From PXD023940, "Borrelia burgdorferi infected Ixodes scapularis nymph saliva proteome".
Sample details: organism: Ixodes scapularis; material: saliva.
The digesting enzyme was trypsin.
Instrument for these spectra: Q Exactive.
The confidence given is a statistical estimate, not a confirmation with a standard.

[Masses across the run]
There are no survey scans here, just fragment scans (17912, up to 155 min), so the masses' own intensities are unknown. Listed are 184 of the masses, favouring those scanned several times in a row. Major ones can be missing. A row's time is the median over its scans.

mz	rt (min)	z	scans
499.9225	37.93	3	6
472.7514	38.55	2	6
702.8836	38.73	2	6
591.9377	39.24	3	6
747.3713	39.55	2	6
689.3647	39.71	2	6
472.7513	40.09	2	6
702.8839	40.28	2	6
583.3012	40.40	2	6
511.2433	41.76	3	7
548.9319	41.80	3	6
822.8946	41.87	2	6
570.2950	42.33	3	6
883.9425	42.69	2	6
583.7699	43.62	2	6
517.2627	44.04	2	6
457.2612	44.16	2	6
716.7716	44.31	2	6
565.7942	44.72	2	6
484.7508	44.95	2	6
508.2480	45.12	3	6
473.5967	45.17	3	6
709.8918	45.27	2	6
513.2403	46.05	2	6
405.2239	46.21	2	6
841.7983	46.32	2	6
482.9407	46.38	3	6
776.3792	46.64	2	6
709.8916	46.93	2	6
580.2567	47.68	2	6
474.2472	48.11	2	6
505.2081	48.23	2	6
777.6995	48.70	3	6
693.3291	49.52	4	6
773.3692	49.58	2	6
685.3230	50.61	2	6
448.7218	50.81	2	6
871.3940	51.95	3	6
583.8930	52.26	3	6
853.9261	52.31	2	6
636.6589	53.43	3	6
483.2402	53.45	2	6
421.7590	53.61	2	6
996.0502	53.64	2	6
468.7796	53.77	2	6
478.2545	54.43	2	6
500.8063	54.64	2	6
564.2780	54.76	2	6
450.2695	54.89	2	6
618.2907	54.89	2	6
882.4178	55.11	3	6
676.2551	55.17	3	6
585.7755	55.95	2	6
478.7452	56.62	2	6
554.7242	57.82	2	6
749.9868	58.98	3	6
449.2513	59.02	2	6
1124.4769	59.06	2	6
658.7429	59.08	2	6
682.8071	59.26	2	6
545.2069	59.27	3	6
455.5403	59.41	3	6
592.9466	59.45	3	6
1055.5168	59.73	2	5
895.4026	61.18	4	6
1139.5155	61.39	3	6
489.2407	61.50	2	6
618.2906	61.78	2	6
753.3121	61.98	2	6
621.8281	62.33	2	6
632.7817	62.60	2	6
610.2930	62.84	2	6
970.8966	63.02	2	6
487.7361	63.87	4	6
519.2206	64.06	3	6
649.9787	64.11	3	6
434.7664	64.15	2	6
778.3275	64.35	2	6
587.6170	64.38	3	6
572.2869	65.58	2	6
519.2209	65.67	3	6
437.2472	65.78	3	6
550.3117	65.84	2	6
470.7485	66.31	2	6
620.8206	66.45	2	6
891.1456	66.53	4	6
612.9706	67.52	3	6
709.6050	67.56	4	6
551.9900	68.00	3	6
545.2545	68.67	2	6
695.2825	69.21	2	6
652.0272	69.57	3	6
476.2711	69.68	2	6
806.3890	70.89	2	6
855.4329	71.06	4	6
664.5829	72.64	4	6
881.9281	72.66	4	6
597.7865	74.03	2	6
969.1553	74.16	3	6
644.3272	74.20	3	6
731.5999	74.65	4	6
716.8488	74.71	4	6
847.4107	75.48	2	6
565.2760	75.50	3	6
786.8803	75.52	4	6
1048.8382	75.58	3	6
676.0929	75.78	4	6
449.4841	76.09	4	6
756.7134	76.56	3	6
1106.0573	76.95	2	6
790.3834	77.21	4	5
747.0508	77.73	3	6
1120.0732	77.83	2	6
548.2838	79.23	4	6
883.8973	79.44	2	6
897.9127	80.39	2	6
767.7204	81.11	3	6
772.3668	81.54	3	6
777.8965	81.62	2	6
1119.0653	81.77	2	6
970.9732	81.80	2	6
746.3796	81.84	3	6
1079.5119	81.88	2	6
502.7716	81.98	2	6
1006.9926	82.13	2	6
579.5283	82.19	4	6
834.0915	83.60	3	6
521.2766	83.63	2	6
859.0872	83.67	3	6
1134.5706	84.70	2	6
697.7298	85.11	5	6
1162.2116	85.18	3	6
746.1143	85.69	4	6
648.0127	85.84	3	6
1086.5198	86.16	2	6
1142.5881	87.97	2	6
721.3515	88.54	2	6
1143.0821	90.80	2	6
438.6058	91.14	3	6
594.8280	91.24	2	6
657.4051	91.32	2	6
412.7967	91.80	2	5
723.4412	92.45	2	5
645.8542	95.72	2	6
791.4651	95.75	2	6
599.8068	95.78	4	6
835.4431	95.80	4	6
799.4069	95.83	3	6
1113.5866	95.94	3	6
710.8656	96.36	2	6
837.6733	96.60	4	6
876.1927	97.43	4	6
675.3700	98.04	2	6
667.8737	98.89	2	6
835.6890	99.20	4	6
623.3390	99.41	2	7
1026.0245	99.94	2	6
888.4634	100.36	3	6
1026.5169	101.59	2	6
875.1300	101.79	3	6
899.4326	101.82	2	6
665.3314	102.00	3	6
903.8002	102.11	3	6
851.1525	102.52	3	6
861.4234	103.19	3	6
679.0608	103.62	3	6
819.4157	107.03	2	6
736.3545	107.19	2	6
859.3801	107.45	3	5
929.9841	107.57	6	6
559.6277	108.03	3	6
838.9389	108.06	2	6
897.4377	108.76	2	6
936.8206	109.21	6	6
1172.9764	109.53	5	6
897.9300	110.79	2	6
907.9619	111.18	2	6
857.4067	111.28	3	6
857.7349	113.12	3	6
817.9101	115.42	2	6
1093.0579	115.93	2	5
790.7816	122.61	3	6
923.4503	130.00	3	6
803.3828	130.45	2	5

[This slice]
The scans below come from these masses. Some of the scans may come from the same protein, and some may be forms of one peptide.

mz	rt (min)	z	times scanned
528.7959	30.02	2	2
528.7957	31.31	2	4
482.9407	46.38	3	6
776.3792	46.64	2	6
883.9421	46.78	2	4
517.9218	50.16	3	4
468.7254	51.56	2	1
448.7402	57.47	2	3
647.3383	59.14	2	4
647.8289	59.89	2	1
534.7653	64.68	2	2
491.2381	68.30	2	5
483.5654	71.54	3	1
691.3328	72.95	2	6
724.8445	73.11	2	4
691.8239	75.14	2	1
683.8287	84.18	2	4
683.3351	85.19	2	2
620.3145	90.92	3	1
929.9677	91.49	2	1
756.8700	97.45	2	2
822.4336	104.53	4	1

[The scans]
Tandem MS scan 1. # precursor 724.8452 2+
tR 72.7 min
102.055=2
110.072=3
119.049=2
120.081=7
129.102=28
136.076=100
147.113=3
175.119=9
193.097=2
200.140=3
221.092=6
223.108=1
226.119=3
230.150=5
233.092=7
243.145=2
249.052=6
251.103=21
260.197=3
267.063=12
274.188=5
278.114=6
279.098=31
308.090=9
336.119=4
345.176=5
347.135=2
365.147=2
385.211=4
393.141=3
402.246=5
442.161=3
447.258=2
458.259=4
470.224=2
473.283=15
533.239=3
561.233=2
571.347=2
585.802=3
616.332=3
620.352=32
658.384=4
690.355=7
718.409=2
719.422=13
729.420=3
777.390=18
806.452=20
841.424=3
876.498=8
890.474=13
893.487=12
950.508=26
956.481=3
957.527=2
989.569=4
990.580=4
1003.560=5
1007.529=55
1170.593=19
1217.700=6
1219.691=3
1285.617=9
Assignment: YDYGGSSVFAQVR [confident]
From: Putative vitellogenin-2 (A0A4D5RG15)
Ions assigned: 136.076 (Y immonium); 1007.529 (y10); 620.352 (y5); 279.098 (b2); 950.508 (y9); 251.103 (a2); 806.452 (y7); 1170.593 (y11); 473.283 (y4); 719.422 (y6); 893.487 (y8); 175.119 (y1); 1285.617 (y12); 120.081 (F immonium); 221.092 (int. YG); 278.114 (int. YGG); 402.246 (y3); 274.188 (y2); 336.119 (int. DYG); 393.141 (int. DYGG); 442.161 (b3); 585.802 (y11^2); 365.147 (int. YGGS); 193.097 (int. YG-28)

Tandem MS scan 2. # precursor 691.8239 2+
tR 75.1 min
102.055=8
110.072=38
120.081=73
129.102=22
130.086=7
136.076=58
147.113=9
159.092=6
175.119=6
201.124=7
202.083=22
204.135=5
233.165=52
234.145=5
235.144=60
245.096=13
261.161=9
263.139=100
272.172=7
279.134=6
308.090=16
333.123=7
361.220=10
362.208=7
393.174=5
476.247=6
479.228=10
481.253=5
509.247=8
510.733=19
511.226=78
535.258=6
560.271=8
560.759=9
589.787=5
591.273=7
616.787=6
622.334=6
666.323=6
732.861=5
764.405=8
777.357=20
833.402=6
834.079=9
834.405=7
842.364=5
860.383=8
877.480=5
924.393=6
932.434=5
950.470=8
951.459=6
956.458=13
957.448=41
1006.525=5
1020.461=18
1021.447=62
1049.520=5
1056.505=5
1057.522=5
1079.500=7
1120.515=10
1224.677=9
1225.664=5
Assignment: YVVPM(+15.99)WN(+0.98)DVSR [confident]
From: Putative vitellogenin-2 (A0A4D5RG15)
Ions assigned: 263.139 (b2); 511.226 (y8^2); 1021.447 (y8); 235.144 (a2); 136.076 (Y immonium); 957.448 (y8-64); 777.357 (y6); 245.096 (int. PM(+15.99)); 479.228 (y8-64^2); 1120.515 (y9); 361.220 (y3); 560.759 (y9^2); 362.208 (b3); 591.273 (y5); 476.247 (y4); 175.119 (y1); 159.092 (W immonium); 924.393 (y7)

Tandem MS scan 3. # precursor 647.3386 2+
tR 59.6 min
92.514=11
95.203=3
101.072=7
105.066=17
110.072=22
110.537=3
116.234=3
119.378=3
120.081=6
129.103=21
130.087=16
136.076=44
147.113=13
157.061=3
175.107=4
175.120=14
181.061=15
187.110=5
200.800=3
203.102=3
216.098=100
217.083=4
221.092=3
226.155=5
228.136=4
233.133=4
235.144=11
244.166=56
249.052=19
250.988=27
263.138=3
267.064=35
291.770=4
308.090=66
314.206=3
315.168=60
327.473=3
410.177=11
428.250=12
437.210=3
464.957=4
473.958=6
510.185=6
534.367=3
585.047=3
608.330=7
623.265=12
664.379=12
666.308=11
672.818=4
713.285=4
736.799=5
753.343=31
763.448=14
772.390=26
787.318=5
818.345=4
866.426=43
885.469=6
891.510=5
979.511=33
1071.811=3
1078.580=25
Assignment: SQVILSSGYDPK [confident]
From: Putative vitellogenin-2 (A0A4D5RG15)
Ions assigned: 216.098 (b2); 315.168 (b3); 244.166 (y2); 136.076 (Y immonium); 866.426 (y8); 979.511 (y9); 753.343 (y7); 1078.580 (y10); 129.103 (y1-18); 130.087 (y1-17); 147.113 (y1); 428.250 (b4); 666.308 (y6); 101.072 (Q immonium); 226.155 (y2-18); 228.136 (int. QV); 221.092 (int. GY); 314.206 (int. ILS)

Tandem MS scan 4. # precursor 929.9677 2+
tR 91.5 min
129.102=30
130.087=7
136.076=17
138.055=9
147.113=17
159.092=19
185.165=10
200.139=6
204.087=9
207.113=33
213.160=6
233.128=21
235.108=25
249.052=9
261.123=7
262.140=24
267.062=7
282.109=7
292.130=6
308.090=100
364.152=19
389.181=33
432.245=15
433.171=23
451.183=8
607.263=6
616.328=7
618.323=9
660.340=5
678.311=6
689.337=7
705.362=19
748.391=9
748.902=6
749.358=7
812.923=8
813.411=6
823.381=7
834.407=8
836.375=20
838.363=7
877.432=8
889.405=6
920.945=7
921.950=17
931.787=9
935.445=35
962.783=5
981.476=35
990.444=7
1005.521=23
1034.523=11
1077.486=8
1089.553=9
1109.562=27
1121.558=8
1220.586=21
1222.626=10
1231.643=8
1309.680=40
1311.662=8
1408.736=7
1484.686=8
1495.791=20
Assignment: SFESVSLKFESWGLDK [confident]
From: Putative vitellogenin-2 (A0A4D5RG15)
Ions assigned: 1309.680 (y11); 981.476 (y8); 207.113 (a2); 129.102 (y1-18); 1109.562 (y9); 235.108 (b2); 262.140 (y2); 433.171 (b4-18); 1495.791 (y13); 159.092 (W immonium); 364.152 (b3); 705.362 (y6); 147.113 (y1); 432.245 (y4); 1222.626 (y10); 618.323 (y5); 748.391 (y13^2); 834.407 (y7); 451.183 (b4); 1484.686 (b13); 877.432 (y15-18^2); 812.923 (y14^2); 130.087 (y1-17); 1408.736 (y12); 920.945 (prec-18^2)

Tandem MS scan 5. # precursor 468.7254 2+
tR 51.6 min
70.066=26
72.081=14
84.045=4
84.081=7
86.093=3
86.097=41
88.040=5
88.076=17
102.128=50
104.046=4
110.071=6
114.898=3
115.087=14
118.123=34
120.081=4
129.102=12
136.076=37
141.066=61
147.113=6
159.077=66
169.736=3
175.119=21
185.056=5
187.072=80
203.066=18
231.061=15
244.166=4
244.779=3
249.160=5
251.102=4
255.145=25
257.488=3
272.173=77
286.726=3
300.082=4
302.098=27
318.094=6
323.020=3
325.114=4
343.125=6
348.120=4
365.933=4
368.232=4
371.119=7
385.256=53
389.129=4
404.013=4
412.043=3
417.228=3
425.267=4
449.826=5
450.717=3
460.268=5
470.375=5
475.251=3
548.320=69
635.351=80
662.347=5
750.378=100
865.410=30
Assignment: ADDSYLPR [confident]
From: Putative vitellogenin-2 (A0A4D5RG15)
Ions assigned: 750.378 (y6); 635.351 (y5); 187.072 (b2); 272.173 (y2); 548.320 (y4); 159.077 (a2); 385.256 (y3); 86.097 (L/I immonium); 136.076 (Y immonium); 865.410 (y7); 302.098 (b3); 70.066 (P immonium); 255.145 (y2-17); 175.119 (y1); 203.066 (int. DS); 231.061 (int. DD); 371.119 (b4-18); 318.094 (int. DDS); 88.040 (D immonium); 185.056 (int. DS-18); 389.129 (b4); 251.102 (int. SY); 300.082 (int. DDS-18); 368.232 (y3-17)

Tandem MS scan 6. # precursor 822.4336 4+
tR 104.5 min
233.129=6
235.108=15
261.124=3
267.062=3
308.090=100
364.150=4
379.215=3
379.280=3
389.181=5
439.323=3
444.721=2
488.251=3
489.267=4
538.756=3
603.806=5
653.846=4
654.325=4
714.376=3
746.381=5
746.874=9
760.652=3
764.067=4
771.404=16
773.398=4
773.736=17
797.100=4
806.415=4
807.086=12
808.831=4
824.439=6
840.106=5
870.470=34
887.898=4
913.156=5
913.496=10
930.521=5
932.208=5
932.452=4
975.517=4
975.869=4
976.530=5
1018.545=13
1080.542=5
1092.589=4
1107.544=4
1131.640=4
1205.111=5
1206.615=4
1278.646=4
Assignment: SFESVSLKFESWGLDKLLNHVVGPQPGSTK [probable]
From: Putative vitellogenin-2 (A0A4D5RG15)
Ions assigned: 870.470 (y9); 771.404 (y8); 235.108 (b2); 913.496 (y25^3+i); 913.156 (y25^3); 930.521 (y18^2); 489.267 (y5); 806.415 (b21^3); 1278.646 (b23-17^2); 364.150 (b3); 773.398 (b20^3); 714.376 (y7)

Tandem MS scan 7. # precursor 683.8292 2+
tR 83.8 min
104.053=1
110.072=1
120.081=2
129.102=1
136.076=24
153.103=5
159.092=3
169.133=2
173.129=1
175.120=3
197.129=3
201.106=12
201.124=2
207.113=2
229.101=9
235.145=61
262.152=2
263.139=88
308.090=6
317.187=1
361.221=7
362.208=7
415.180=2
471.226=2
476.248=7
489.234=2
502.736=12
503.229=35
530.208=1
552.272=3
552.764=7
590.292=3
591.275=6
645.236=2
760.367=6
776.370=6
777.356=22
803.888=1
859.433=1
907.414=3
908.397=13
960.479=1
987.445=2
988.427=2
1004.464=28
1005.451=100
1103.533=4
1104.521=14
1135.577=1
Against scan 2, the neutral mass is about 15.99 Da lighter. Recurring here: scan 2's b2, b3, y1, y3, y4, y5 and y6. Moved by the same mass, divided by the ion's charge: that scan's y7 to 908.397, y8 to 1005.451, y8^2 to 503.229, y9 to 1104.521, y9^2 to 552.764.
Assignment: YVVPMWN(+0.98)DVSR [confident]
From: Putative vitellogenin-2 (A0A4D5RG15)
Ions assigned: 1005.451 (y8); 263.139 (b2); 235.145 (a2); 503.229 (y8^2); 136.076 (Y immonium); 777.356 (y6); 1104.521 (y9); 908.397 (y7); 201.106 (int. PM-28); 229.101 (int. PM); 476.248 (y4); 362.208 (b3); 552.764 (y9^2); 361.221 (y3); 591.275 (y5); 175.120 (y1); 197.129 (int. VP); 159.092 (W immonium); 988.427 (b8-18); 987.445 (y8-18); 262.152 (y2); 169.133 (int. VP-28); 415.180 (int. PMW); 645.236 (int. PMWN(+0.98)D); 104.053 (M immonium); 530.208 (int. PMWN(+0.98))

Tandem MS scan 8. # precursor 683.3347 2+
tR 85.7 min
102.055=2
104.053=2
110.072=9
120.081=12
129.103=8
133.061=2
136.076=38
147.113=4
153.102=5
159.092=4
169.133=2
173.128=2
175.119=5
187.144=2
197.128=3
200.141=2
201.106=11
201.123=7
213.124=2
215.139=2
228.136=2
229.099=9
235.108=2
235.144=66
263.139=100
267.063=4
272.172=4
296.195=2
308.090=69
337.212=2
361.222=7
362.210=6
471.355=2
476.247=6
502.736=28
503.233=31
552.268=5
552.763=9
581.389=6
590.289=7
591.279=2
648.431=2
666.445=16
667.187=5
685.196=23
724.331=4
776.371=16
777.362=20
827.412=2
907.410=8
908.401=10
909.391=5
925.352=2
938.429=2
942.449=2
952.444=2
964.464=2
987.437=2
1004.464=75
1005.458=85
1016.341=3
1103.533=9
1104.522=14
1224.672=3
Against scan 7, this peptide measures about 0.99 Da lighter. The peaks in common include scan 7's b2, b3, y1, y3 and y4. Shifted by that mass, divided by the ion's charge: that scan's y7 to 907.410, y8 to 1004.464, y8^2 to 502.736, y9 to 1103.533, y9^2 to 552.268.
Assignment: YVVPMWNDVSR [confident]
From: Putative vitellogenin-2 (A0A4D5RG15)
Ions assigned: 263.139 (b2); 1005.458 (b8); 1004.464 (y8); 235.144 (a2); 136.076 (Y immonium); 503.233 (y8^2+i); 502.736 (y8^2); 776.371 (b6); 1104.522 (b9); 201.106 (int. PM-28); 1103.533 (y9); 229.099 (int. PM); 907.410 (y7); 361.222 (y3); 476.247 (y4); 362.210 (b3); 175.119 (y1); 552.268 (y9^2); 159.092 (W immonium); 197.128 (int. VP); 987.437 (b8-18); 104.053 (M immonium); 169.133 (int. VP-28); 296.195 (int. VVP)

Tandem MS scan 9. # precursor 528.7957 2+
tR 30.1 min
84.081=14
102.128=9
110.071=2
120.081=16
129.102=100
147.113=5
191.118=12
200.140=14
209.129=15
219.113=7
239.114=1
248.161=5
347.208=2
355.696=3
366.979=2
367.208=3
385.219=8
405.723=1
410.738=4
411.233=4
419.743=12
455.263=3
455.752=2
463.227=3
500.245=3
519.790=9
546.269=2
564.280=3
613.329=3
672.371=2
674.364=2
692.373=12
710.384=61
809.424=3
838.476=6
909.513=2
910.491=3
Assignment: FAKPLDHTK [confident]
From: Putative vitellogenin-2 (A0A4D5RG15)
Ions assigned: 129.102 (y1-18); 710.384 (y6); 120.081 (F immonium); 200.140 (int. AK); 84.081 (K-17 immonium); 191.118 (a2); 692.373 (y6-18); 419.743 (y7^2); 519.790 (prec-18^2); 385.219 (y3); 219.113 (b2); 838.476 (y7); 248.161 (y2); 147.113 (y1); 410.738 (y7-18^2); 411.233 (y7-17^2); 455.263 (y8^2); 463.227 (int. PLDH); 355.696 (y6^2); 564.280 (int. PLDHT); 500.245 (y4); 613.329 (y5); 367.208 (y3-18); 809.424 (b7); 909.513 (y8); 110.071 (H immonium); 347.208 (b3); 672.371 (b6); 239.114 (int. HT)

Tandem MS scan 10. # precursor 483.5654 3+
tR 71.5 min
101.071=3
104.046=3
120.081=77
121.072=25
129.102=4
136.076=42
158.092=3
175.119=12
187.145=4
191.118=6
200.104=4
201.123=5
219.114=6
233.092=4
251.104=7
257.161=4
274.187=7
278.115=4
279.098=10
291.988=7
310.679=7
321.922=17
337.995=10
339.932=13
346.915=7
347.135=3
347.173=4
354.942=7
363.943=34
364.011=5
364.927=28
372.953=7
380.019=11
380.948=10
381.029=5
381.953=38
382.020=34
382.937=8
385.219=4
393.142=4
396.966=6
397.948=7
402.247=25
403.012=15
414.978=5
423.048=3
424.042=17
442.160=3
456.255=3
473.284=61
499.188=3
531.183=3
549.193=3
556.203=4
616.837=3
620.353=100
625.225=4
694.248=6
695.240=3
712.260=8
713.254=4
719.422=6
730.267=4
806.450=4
The same neutral mass as scan 1, in a different charge state. The peaks in common include that scan's b3, y1, y2, y3, y4, y5, y6 and y7.
Assignment: YDYGGSSVFAQVR [confident]
From: Putative vitellogenin-2 (A0A4D5RG15)
Ions assigned: 620.353 (y5); 120.081 (F immonium); 473.284 (y4); 136.076 (Y immonium); 402.247 (y3); 175.119 (y1); 279.098 (b2); 712.260 (b7-18); 251.104 (a2); 310.679 (y5^2); 274.187 (y2); 219.114 (int. FA); 191.118 (int. FA-28); 719.422 (y6); 625.225 (b6-18); 730.267 (b7); 385.219 (y3-17); 278.115 (int. YGG); 556.203 (b5); 347.173 (int. FAQ); 200.104 (int. AQ); 393.142 (int. DYGG); 257.161 (y2-17); 806.450 (y7); 456.255 (y4-17); 101.071 (Q immonium); 499.188 (b4); 442.160 (b3); 158.092 (y1-17)

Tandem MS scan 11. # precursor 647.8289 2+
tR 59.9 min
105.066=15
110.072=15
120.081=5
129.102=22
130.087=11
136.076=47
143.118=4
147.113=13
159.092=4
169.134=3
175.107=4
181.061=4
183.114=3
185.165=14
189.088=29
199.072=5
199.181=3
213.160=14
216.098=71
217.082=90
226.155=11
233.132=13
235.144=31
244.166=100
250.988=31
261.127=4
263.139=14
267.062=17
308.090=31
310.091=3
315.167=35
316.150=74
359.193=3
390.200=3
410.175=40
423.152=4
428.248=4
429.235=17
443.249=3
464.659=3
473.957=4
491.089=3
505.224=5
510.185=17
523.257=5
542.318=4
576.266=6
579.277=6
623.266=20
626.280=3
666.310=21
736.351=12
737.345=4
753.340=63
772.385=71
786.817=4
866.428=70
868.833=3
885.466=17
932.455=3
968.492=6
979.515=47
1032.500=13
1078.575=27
Relative to scan 3, the neutral mass is about 0.98 Da heavier. The peaks in common include scan 3's y1, y2, y6, y7, y8, y9 and y10. Moved by the same mass: scan 3's b2 to 217.082, b3 to 316.150, b4 to 429.235.
Assignment: SQ(+0.98)VILSSGYDPK [confident]
From: Putative vitellogenin-2 (A0A4D5RG15)
Ions assigned: 244.166 (y2); 217.082 (b2); 316.150 (b3); 866.428 (y8); 753.340 (y7); 136.076 (Y immonium); 979.515 (y9); 189.088 (a2); 1078.575 (y10); 129.102 (y1-18); 666.310 (y6); 429.235 (b4); 213.160 (int. VI); 185.165 (int. VI-28); 147.113 (y1); 226.155 (y2-18); 130.087 (y1-17); 579.277 (y5); 199.072 (b2-18); 542.318 (b5); 423.152 (int. SGYD); 359.193 (y3)

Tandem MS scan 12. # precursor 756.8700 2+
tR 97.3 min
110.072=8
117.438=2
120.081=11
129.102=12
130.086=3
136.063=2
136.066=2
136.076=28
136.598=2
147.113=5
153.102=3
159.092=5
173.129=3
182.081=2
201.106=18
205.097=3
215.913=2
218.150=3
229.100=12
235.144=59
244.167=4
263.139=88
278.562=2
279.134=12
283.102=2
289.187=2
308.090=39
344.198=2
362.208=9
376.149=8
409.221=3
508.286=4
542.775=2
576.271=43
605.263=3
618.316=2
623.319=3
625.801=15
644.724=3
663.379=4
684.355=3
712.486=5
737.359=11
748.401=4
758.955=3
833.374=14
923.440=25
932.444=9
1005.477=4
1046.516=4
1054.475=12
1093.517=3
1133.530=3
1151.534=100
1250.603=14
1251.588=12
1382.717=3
Against scan 8, this peptide measures about 147.07 Da heavier. Recurring here: that scan's b2 and b3. Moved by the same mass, divided by the ion's charge: scan 8's y3 to 508.286 (y4 here), y4 to 623.319 (y5 here), y7 to 1054.475 (y8 here), y8 to 1151.534 (y9 here), y8^2 to 576.271 (y9^2 here).
Assignment: YVVPMWNDVSRF [confident]
From: Putative vitellogenin-2 (A0A4D5RG15)
Ions assigned: 1151.534 (y9); 263.139 (b2); 235.144 (a2); 576.271 (y9^2); 136.076 (Y immonium); 923.440 (y7); 201.106 (int. PM-28); 625.801 (y10^2); 1250.603 (y10); 229.100 (int. PM); 1054.475 (y8); 120.081 (F immonium); 737.359 (y6); 362.208 (b3); 159.092 (W immonium); 508.286 (y4); 623.319 (y5); 409.221 (y3); 1133.530 (y9-18); 344.198 (b3-18)

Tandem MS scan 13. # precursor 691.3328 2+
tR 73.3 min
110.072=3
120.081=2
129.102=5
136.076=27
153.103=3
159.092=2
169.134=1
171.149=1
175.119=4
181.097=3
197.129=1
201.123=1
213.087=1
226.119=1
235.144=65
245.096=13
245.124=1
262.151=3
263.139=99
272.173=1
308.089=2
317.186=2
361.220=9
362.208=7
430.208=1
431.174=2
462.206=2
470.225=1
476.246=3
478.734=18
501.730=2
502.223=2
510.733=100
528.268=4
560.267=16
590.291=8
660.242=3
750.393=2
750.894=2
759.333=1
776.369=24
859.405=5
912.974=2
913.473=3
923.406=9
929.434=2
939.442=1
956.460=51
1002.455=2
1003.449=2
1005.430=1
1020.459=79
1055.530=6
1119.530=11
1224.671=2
Compared with scan 2, this peptide measures about 0.98 Da lighter. Recurring here: scan 2's b2, b3, y1, y3 and y4. Moved by the same mass, divided by the ion's charge: that scan's y5 to 590.291, y6 to 776.369, y7 to 923.406, y8 to 1020.459, y8^2 to 510.733.
Assignment: YVVPM(+15.99)WNDVSR [confident]
From: Putative vitellogenin-2 (A0A4D5RG15)
Ions assigned: 510.733 (y8^2); 263.139 (b2); 1020.459 (y8); 235.144 (a2); 956.460 (y8-64); 136.076 (Y immonium); 776.369 (y6); 478.734 (y8-64^2); 560.267 (y9^2); 245.096 (int. PM(+15.99)); 1119.530 (y9); 361.220 (y3); 923.406 (y7); 590.291 (y5); 362.208 (b3); 1055.530 (y9-64); 859.405 (y7-64); 528.268 (y9-64^2); 175.119 (y1); 262.151 (y2); 476.246 (y4); 660.242 (int. PM(+15.99)WND); 502.223 (y8-17^2); 462.206 (y7^2); 159.092 (W immonium); 501.730 (y8-18^2); 1002.455 (y8-18); 431.174 (int. PM(+15.99)W); 430.208 (y7-64^2); 169.134 (int. VP-28); 197.129 (int. VP)

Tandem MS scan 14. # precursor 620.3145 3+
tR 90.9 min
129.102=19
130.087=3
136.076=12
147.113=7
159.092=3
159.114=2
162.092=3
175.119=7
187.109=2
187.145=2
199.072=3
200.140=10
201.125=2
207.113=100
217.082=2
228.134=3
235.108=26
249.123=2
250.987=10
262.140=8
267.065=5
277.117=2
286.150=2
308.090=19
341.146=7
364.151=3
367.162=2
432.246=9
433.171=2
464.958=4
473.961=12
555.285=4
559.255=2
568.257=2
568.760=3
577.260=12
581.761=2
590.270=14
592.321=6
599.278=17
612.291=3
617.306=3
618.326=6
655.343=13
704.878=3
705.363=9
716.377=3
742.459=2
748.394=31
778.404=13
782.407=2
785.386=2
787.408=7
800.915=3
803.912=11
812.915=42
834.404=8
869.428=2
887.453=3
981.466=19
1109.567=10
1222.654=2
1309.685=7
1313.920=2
The same neutral mass as scan 4, at another charge. Shared peaks include that scan's y6, y7, y8, y9, y10, y11, y13^2 and y14^2.
Assignment: SFESVSLKFESWGLDK [confident]
From: Putative vitellogenin-2 (A0A4D5RG15)
Ions assigned: 207.113 (a2); 812.915 (y14^2); 748.394 (y13^2); 235.108 (b2); 129.102 (y1-18); 981.466 (y8); 655.343 (y11^2); 803.912 (y14-18^2); 1109.567 (y9); 705.363 (y6); 432.246 (y4); 262.140 (y2); 834.404 (y7); 1309.685 (y11); 147.113 (y1); 618.326 (y5); 555.285 (y9^2); 159.092 (W immonium); 130.087 (y1-17); 704.878 (y12^2); 199.072 (int. ES-18); 364.151 (b3); 1222.654 (y10); 201.125 (int. SL); 277.117 (int. FE); 159.114 (int. SV-28); 433.171 (b4-18); 249.123 (int. FE-28); 187.109 (int. SV); 217.082 (int. ES)

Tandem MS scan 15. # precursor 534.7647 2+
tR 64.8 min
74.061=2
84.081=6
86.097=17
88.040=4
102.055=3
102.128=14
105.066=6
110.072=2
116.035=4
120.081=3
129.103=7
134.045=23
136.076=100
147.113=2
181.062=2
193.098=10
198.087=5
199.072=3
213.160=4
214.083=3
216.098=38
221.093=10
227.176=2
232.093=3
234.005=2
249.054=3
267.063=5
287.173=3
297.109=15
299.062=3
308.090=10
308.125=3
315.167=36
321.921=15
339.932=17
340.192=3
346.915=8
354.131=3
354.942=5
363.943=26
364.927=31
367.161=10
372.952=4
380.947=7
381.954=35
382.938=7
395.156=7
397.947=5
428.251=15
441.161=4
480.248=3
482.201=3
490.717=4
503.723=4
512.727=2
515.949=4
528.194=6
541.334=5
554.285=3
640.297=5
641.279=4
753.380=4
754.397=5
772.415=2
Relative to scan 3, the neutral mass is about 225.15 Da lighter. The peaks in common include scan 3's b2, b3 and b4. Shifted by that mass: scan 3's y6 to 441.161 (y4 here), y7 to 528.194 (y5 here), y8 to 641.279 (y6 here).
Assignment: SQVILSSGYD [confident]
From: Putative vitellogenin-2 (A0A4D5RG15)
Ions assigned: 136.076 (Y immonium); 216.098 (b2); 315.167 (b3); 134.045 (y1); 86.097 (L/I immonium); 428.251 (b4); 297.109 (y2); 193.098 (int. GY-28); 221.093 (int. GY); 395.156 (int. SSGY); 528.194 (y5); 198.087 (b2-18); 541.334 (b5); 641.279 (y6); 116.035 (y1-18); 441.161 (y4); 213.160 (int. VI); 88.040 (D immonium); 308.125 (int. SGY); 354.131 (y3); 214.083 (int. SSG-18); 287.173 (a3); 199.072 (b2-17); 232.093 (int. SSG); 772.415 (b8); 227.176 (int. IL)

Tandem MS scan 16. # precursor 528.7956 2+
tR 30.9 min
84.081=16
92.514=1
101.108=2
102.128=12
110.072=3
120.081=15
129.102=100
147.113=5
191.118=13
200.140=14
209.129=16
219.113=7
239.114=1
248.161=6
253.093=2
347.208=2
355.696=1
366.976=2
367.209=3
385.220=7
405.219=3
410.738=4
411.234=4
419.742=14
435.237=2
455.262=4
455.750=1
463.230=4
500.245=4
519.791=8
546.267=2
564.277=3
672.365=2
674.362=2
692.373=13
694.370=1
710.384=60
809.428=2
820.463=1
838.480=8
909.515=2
Same precursor as scan 9. The peaks in common include scan 9's y3, y4, y6, y6^2, y7, y7^2, y8 and y8^2.
Assignment: FAKPLDHTK [confident]
From: Putative vitellogenin-2 (A0A4D5RG15)
Ions assigned: 129.102 (y1-18); 710.384 (y6); 84.081 (K-17 immonium); 120.081 (F immonium); 200.140 (int. AK); 419.742 (y7^2); 191.118 (a2); 692.373 (y6-18); 838.480 (y7); 519.791 (prec-18^2); 385.220 (y3); 219.113 (b2); 248.161 (y2); 147.113 (y1); 411.234 (y7-17^2); 455.262 (y8^2); 463.230 (int. PLDH); 500.245 (y4); 410.738 (y7-18^2); 367.209 (y3-18); 564.277 (int. PLDHT); 110.072 (H immonium); 405.219 (b7^2); 809.428 (b7); 909.515 (y8); 253.093 (int. DH); 101.108 (K immonium); 347.208 (b3); 355.696 (y6^2); 239.114 (int. HT); 820.463 (y7-18)

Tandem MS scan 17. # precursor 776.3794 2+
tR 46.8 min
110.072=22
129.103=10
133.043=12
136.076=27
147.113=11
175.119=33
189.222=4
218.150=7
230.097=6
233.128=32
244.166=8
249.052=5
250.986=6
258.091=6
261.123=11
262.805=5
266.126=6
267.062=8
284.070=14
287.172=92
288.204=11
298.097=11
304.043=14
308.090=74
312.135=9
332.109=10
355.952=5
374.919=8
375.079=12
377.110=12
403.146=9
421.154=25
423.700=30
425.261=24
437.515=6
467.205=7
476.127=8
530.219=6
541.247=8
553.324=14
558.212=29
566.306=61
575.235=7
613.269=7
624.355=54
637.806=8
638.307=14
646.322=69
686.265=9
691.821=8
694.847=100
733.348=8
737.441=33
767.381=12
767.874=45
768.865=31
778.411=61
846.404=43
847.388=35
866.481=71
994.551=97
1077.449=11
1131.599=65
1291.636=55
Assignment: YPC(+57.02)HQELAQHLR [confident]
From: Putative vitellogenin-2 (A0A4D5RG15)
Ions assigned: 694.847 (y11^2); 994.551 (y8); 866.481 (y7); 646.322 (y10^2); 1131.599 (y9); 566.306 (y9^2); 1291.636 (y10); 624.355 (y5); 767.874 (prec-17^2); 175.119 (y1); 737.441 (y6); 233.128 (a2); 558.212 (b4); 136.076 (Y immonium); 421.154 (b3); 425.261 (y3); 110.072 (H immonium); 553.324 (y4); 767.381 (prec-18^2); 133.043 (C(cam) immonium); 261.123 (b2); 288.204 (y2); 298.097 (int. C(+57.02)H); 403.146 (b3-18); 686.265 (b5); 637.806 (y10-17^2); 258.091 (int. PC(+57.02)); 530.219 (a4); 230.097 (int. PC(+57.02)-28); 266.126 (int. HQ)

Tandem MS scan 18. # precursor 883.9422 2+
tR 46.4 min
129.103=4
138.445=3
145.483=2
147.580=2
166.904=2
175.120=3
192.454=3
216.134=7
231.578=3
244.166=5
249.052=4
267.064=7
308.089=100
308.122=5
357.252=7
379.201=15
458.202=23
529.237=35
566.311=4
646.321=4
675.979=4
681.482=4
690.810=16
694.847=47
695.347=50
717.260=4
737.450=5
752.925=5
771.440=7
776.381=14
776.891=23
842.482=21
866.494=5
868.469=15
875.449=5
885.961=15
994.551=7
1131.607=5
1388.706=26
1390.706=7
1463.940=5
Against scan 17, the neutral mass is about 215.13 Da heavier. Shared peaks include that scan's y1, y6, y7, y8, y9, y9^2, y10^2 and y11^2.
Assignment: SKYPC(+57.02)HQELAQHLR [confident]
From: Putative vitellogenin-2 (A0A4D5RG15)
Ions assigned: 695.347 (y11^2+i); 694.847 (y11^2); 1388.706 (y11); 379.201 (b3); 776.381 (y12^2); 994.551 (y8); 216.134 (b2); 1131.607 (y9); 866.494 (y7); 737.450 (y6); 875.449 (prec-17^2); 566.311 (y9^2); 646.321 (y10^2); 175.120 (y1)

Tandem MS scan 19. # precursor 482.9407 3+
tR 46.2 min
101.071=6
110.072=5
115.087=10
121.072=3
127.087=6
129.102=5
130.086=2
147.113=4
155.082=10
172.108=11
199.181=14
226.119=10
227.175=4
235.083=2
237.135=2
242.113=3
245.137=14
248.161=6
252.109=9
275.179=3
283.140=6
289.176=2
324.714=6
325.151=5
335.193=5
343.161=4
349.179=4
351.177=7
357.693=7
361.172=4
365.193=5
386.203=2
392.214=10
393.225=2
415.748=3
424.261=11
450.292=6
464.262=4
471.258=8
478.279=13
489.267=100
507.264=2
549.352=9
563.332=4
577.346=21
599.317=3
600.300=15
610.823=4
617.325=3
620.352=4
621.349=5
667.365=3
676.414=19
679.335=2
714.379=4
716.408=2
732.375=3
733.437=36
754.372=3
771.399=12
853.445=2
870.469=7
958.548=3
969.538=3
Against scan 6, this peptide measures about 1839.91 Da lighter. The peaks in common include scan 6's y5, y7, y8 and y9.
Assignment: LLNHVVGPQPGSTK [confident]
From: Putative vitellogenin-2 (A0A4D5RG15)
Ions assigned: 489.267 (y5); 733.437 (b7); 577.346 (b5); 676.414 (b6); 600.300 (y6-17); 245.137 (y5^2); 199.181 (a2); 478.279 (b4); 771.399 (y8); 155.082 (int. GP); 226.119 (int. PQ); 392.214 (y4); 549.352 (a5); 252.109 (int. NH); 471.258 (y5-18); 357.693 (y7^2); 870.469 (y9); 351.177 (int. NHV); 283.140 (int. GPQ); 127.087 (int. GP-28); 101.071 (Q immonium); 248.161 (y2); 110.072 (H immonium); 129.102 (y1-18); 335.193 (y3); 365.193 (int. LNH); 714.379 (y7); 343.161 (int. PGST); 610.823 (y12^2); 464.262 (int. LNHV); 147.113 (y1); 227.175 (b2); 349.179 (y7-17^2); 242.113 (int. PGS); 415.748 (b8^2); 958.548 (b9); 969.538 (y10); 667.365 (y13^2); 617.325 (y6); 754.372 (y8-17); 599.317 (y6-18); 853.445 (y9-17); 130.086 (y1-17); 716.408 (b7-17); 386.203 (y8^2); 237.135 (int. HV); 289.176 (b5^2); 393.225 (int. HVVG)

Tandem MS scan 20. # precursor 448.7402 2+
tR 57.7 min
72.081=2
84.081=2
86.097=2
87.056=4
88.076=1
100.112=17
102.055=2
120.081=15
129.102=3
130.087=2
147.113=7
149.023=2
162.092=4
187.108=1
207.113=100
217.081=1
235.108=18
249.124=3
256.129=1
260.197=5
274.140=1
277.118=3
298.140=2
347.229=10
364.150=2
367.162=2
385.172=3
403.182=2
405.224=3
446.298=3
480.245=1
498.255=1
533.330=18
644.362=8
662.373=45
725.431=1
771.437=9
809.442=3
Compared with scan 4, this peptide measures about 962.46 Da lighter. The peaks in common include scan 4's b2, b3 and y1. Shifted by that mass: scan 4's y11 to 347.229 (y3 here), y13 to 533.330 (y5 here).
Assignment: SFESVSLK [confident]
From: Putative vitellogenin-2 (A0A4D5RG15)
Ions assigned: 207.113 (a2); 662.373 (y6); 235.108 (b2); 533.330 (y5); 120.081 (F immonium); 347.229 (y3); 644.362 (y6-18); 147.113 (y1); 260.197 (y2); 129.102 (y1-18); 446.298 (y4); 249.124 (int. FE-28); 809.442 (y7); 405.224 (y7^2); 277.118 (int. FE); 72.081 (V immonium); 130.087 (y1-17); 102.055 (E immonium); 364.150 (b3); 403.182 (int. ESVS); 86.097 (L/I immonium); 84.081 (K-17 immonium); 274.140 (int. SVS); 256.129 (int. SVS-18); 217.081 (int. ES); 187.108 (int. SV)

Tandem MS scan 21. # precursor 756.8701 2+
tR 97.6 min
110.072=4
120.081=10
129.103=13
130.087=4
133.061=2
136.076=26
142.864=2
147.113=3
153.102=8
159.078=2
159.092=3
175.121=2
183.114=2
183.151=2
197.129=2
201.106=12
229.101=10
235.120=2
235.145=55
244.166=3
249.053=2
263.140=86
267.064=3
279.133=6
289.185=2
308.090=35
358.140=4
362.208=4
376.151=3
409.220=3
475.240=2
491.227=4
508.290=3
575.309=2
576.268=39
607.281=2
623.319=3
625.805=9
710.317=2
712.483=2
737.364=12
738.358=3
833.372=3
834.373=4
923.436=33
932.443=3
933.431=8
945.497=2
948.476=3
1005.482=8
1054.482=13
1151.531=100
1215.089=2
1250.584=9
Same precursor as scan 12 and at about the same time. The peaks in common include that scan's y4, y5, y6, y7, y8, y9, y9^2 and y10^2.
Assignment: YVVPMWNDVSRF [confident]
From: Putative vitellogenin-2 (A0A4D5RG15)
Ions assigned: 1151.531 (y9); 263.140 (b2); 235.145 (a2); 576.268 (y9^2); 923.436 (y7); 136.076 (Y immonium); 1054.482 (y8); 737.364 (y6); 201.106 (int. PM-28); 229.101 (int. PM); 120.081 (F immonium); 625.805 (y10^2); 362.208 (b3); 409.220 (y3); 508.290 (y4); 159.092 (W immonium); 623.319 (y5); 197.129 (int. VP)

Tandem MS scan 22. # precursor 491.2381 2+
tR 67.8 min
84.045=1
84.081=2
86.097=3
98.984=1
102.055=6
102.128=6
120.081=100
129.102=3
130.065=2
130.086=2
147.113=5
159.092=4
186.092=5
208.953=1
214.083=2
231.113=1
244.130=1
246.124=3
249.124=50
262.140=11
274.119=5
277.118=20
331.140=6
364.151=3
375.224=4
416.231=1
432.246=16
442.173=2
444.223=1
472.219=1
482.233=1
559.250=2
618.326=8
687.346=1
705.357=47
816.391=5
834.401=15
Against scan 4, this peptide measures about 877.46 Da lighter. The peaks in common include scan 4's y1, y2, y4, y5, y6 and y7.
Assignment: FESWGLDK [confident]
From: Putative vitellogenin-2 (A0A4D5RG15)
Ions assigned: 120.081 (F immonium); 249.124 (a2); 705.357 (y6); 277.118 (b2); 432.246 (y4); 834.401 (y7); 262.140 (y2); 618.326 (y5); 331.140 (int. SWG); 102.055 (E immonium); 816.391 (y7-18); 274.119 (int. SW); 147.113 (y1); 375.224 (y3); 159.092 (W immonium); 129.102 (y1-18); 246.124 (int. SW-28); 86.097 (L/I immonium); 364.151 (b3); 130.086 (y1-17); 84.081 (K-17 immonium); 687.346 (y6-18); 244.130 (y2-18); 472.219 (int. WGLD); 482.233 (prec-18^2); 84.045 (E-18 immonium); 444.223 (int. SWGL)

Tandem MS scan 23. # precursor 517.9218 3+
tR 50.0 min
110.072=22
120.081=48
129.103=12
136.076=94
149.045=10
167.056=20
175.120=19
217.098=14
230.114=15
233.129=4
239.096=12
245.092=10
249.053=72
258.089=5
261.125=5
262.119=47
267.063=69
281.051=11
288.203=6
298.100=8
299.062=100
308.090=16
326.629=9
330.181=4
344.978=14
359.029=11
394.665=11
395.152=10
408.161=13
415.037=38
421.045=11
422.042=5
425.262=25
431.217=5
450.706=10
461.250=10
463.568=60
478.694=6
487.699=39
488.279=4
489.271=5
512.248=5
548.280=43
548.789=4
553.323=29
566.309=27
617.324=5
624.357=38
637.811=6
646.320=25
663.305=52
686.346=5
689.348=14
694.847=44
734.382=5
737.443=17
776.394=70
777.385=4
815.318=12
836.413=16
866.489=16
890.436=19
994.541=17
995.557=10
Same neutral mass as scan 17, in a different charge state, but 3 min later. Shared peaks include that scan's y4, y5, y6, y7, y8, y9^2, y10^2 and y11^2.
Assignment: YPC(+57.02)HQELAQHLR [confident]
From: Putative vitellogenin-2 (A0A4D5RG15)
Ions assigned: 136.076 (Y immonium); 463.568 (y11^3); 694.847 (y11^2); 624.357 (y5); 553.323 (y4); 566.309 (y9^2); 425.262 (y3); 646.320 (y10^2); 110.072 (H immonium); 175.120 (y1); 994.541 (y8); 737.443 (y6); 866.489 (y7); 408.161 (b6^2); 815.318 (b6); 395.152 (int. PC(+57.02)H); 288.203 (y2); 637.811 (y10-17^2); 512.248 (prec-17^3); 261.125 (b2); 431.217 (y10^3); 233.129 (a2)

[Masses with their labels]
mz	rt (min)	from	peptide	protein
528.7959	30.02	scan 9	FAKPLDHTK	Putative vitellogenin-2 (A0A4D5RG15)
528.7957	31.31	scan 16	FAKPLDHTK	Putative vitellogenin-2 (A0A4D5RG15)
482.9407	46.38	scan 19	LLNHVVGPQPGSTK	Putative vitellogenin-2 (A0A4D5RG15)
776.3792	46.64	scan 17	YPC(+57.02)HQELAQHLR	Putative vitellogenin-2 (A0A4D5RG15)
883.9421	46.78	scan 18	SKYPC(+57.02)HQELAQHLR	Putative vitellogenin-2 (A0A4D5RG15)
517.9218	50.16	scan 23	YPC(+57.02)HQELAQHLR	Putative vitellogenin-2 (A0A4D5RG15)
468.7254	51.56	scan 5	ADDSYLPR	Putative vitellogenin-2 (A0A4D5RG15)
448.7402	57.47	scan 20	SFESVSLK	Putative vitellogenin-2 (A0A4D5RG15)
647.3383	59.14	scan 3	SQVILSSGYDPK	Putative vitellogenin-2 (A0A4D5RG15)
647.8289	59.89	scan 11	SQ(+0.98)VILSSGYDPK	Putative vitellogenin-2 (A0A4D5RG15)
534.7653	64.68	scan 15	SQVILSSGYD	Putative vitellogenin-2 (A0A4D5RG15)
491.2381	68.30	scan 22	FESWGLDK	Putative vitellogenin-2 (A0A4D5RG15)
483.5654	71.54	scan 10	YDYGGSSVFAQVR	Putative vitellogenin-2 (A0A4D5RG15)
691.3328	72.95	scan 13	YVVPM(+15.99)WNDVSR	Putative vitellogenin-2 (A0A4D5RG15)
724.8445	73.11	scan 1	YDYGGSSVFAQVR	Putative vitellogenin-2 (A0A4D5RG15)
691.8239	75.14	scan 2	YVVPM(+15.99)WN(+0.98)DVSR	Putative vitellogenin-2 (A0A4D5RG15)
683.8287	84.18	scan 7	YVVPMWN(+0.98)DVSR	Putative vitellogenin-2 (A0A4D5RG15)
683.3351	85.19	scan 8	YVVPMWNDVSR	Putative vitellogenin-2 (A0A4D5RG15)
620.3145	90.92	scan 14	SFESVSLKFESWGLDK	Putative vitellogenin-2 (A0A4D5RG15)
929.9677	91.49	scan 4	SFESVSLKFESWGLDK	Putative vitellogenin-2 (A0A4D5RG15)
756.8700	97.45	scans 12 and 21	YVVPMWNDVSRF	Putative vitellogenin-2 (A0A4D5RG15)
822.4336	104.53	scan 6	SFESVSLKFESWGLDKLLNHVVGPQPGSTK	Putative vitellogenin-2 (A0A4D5RG15)

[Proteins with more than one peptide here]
- Scans 1, 2, 3, 4, 5, 6, 7, 8, 9, 10, 11, 12, 13, 14, 15, 16, 17, 18, 19, 20, 21, 22 and 23: 14 peptides of Putative vitellogenin-2 (A0A4D5RG15). These scans cover residues 624-690 and 704-733 of its 1537 residues.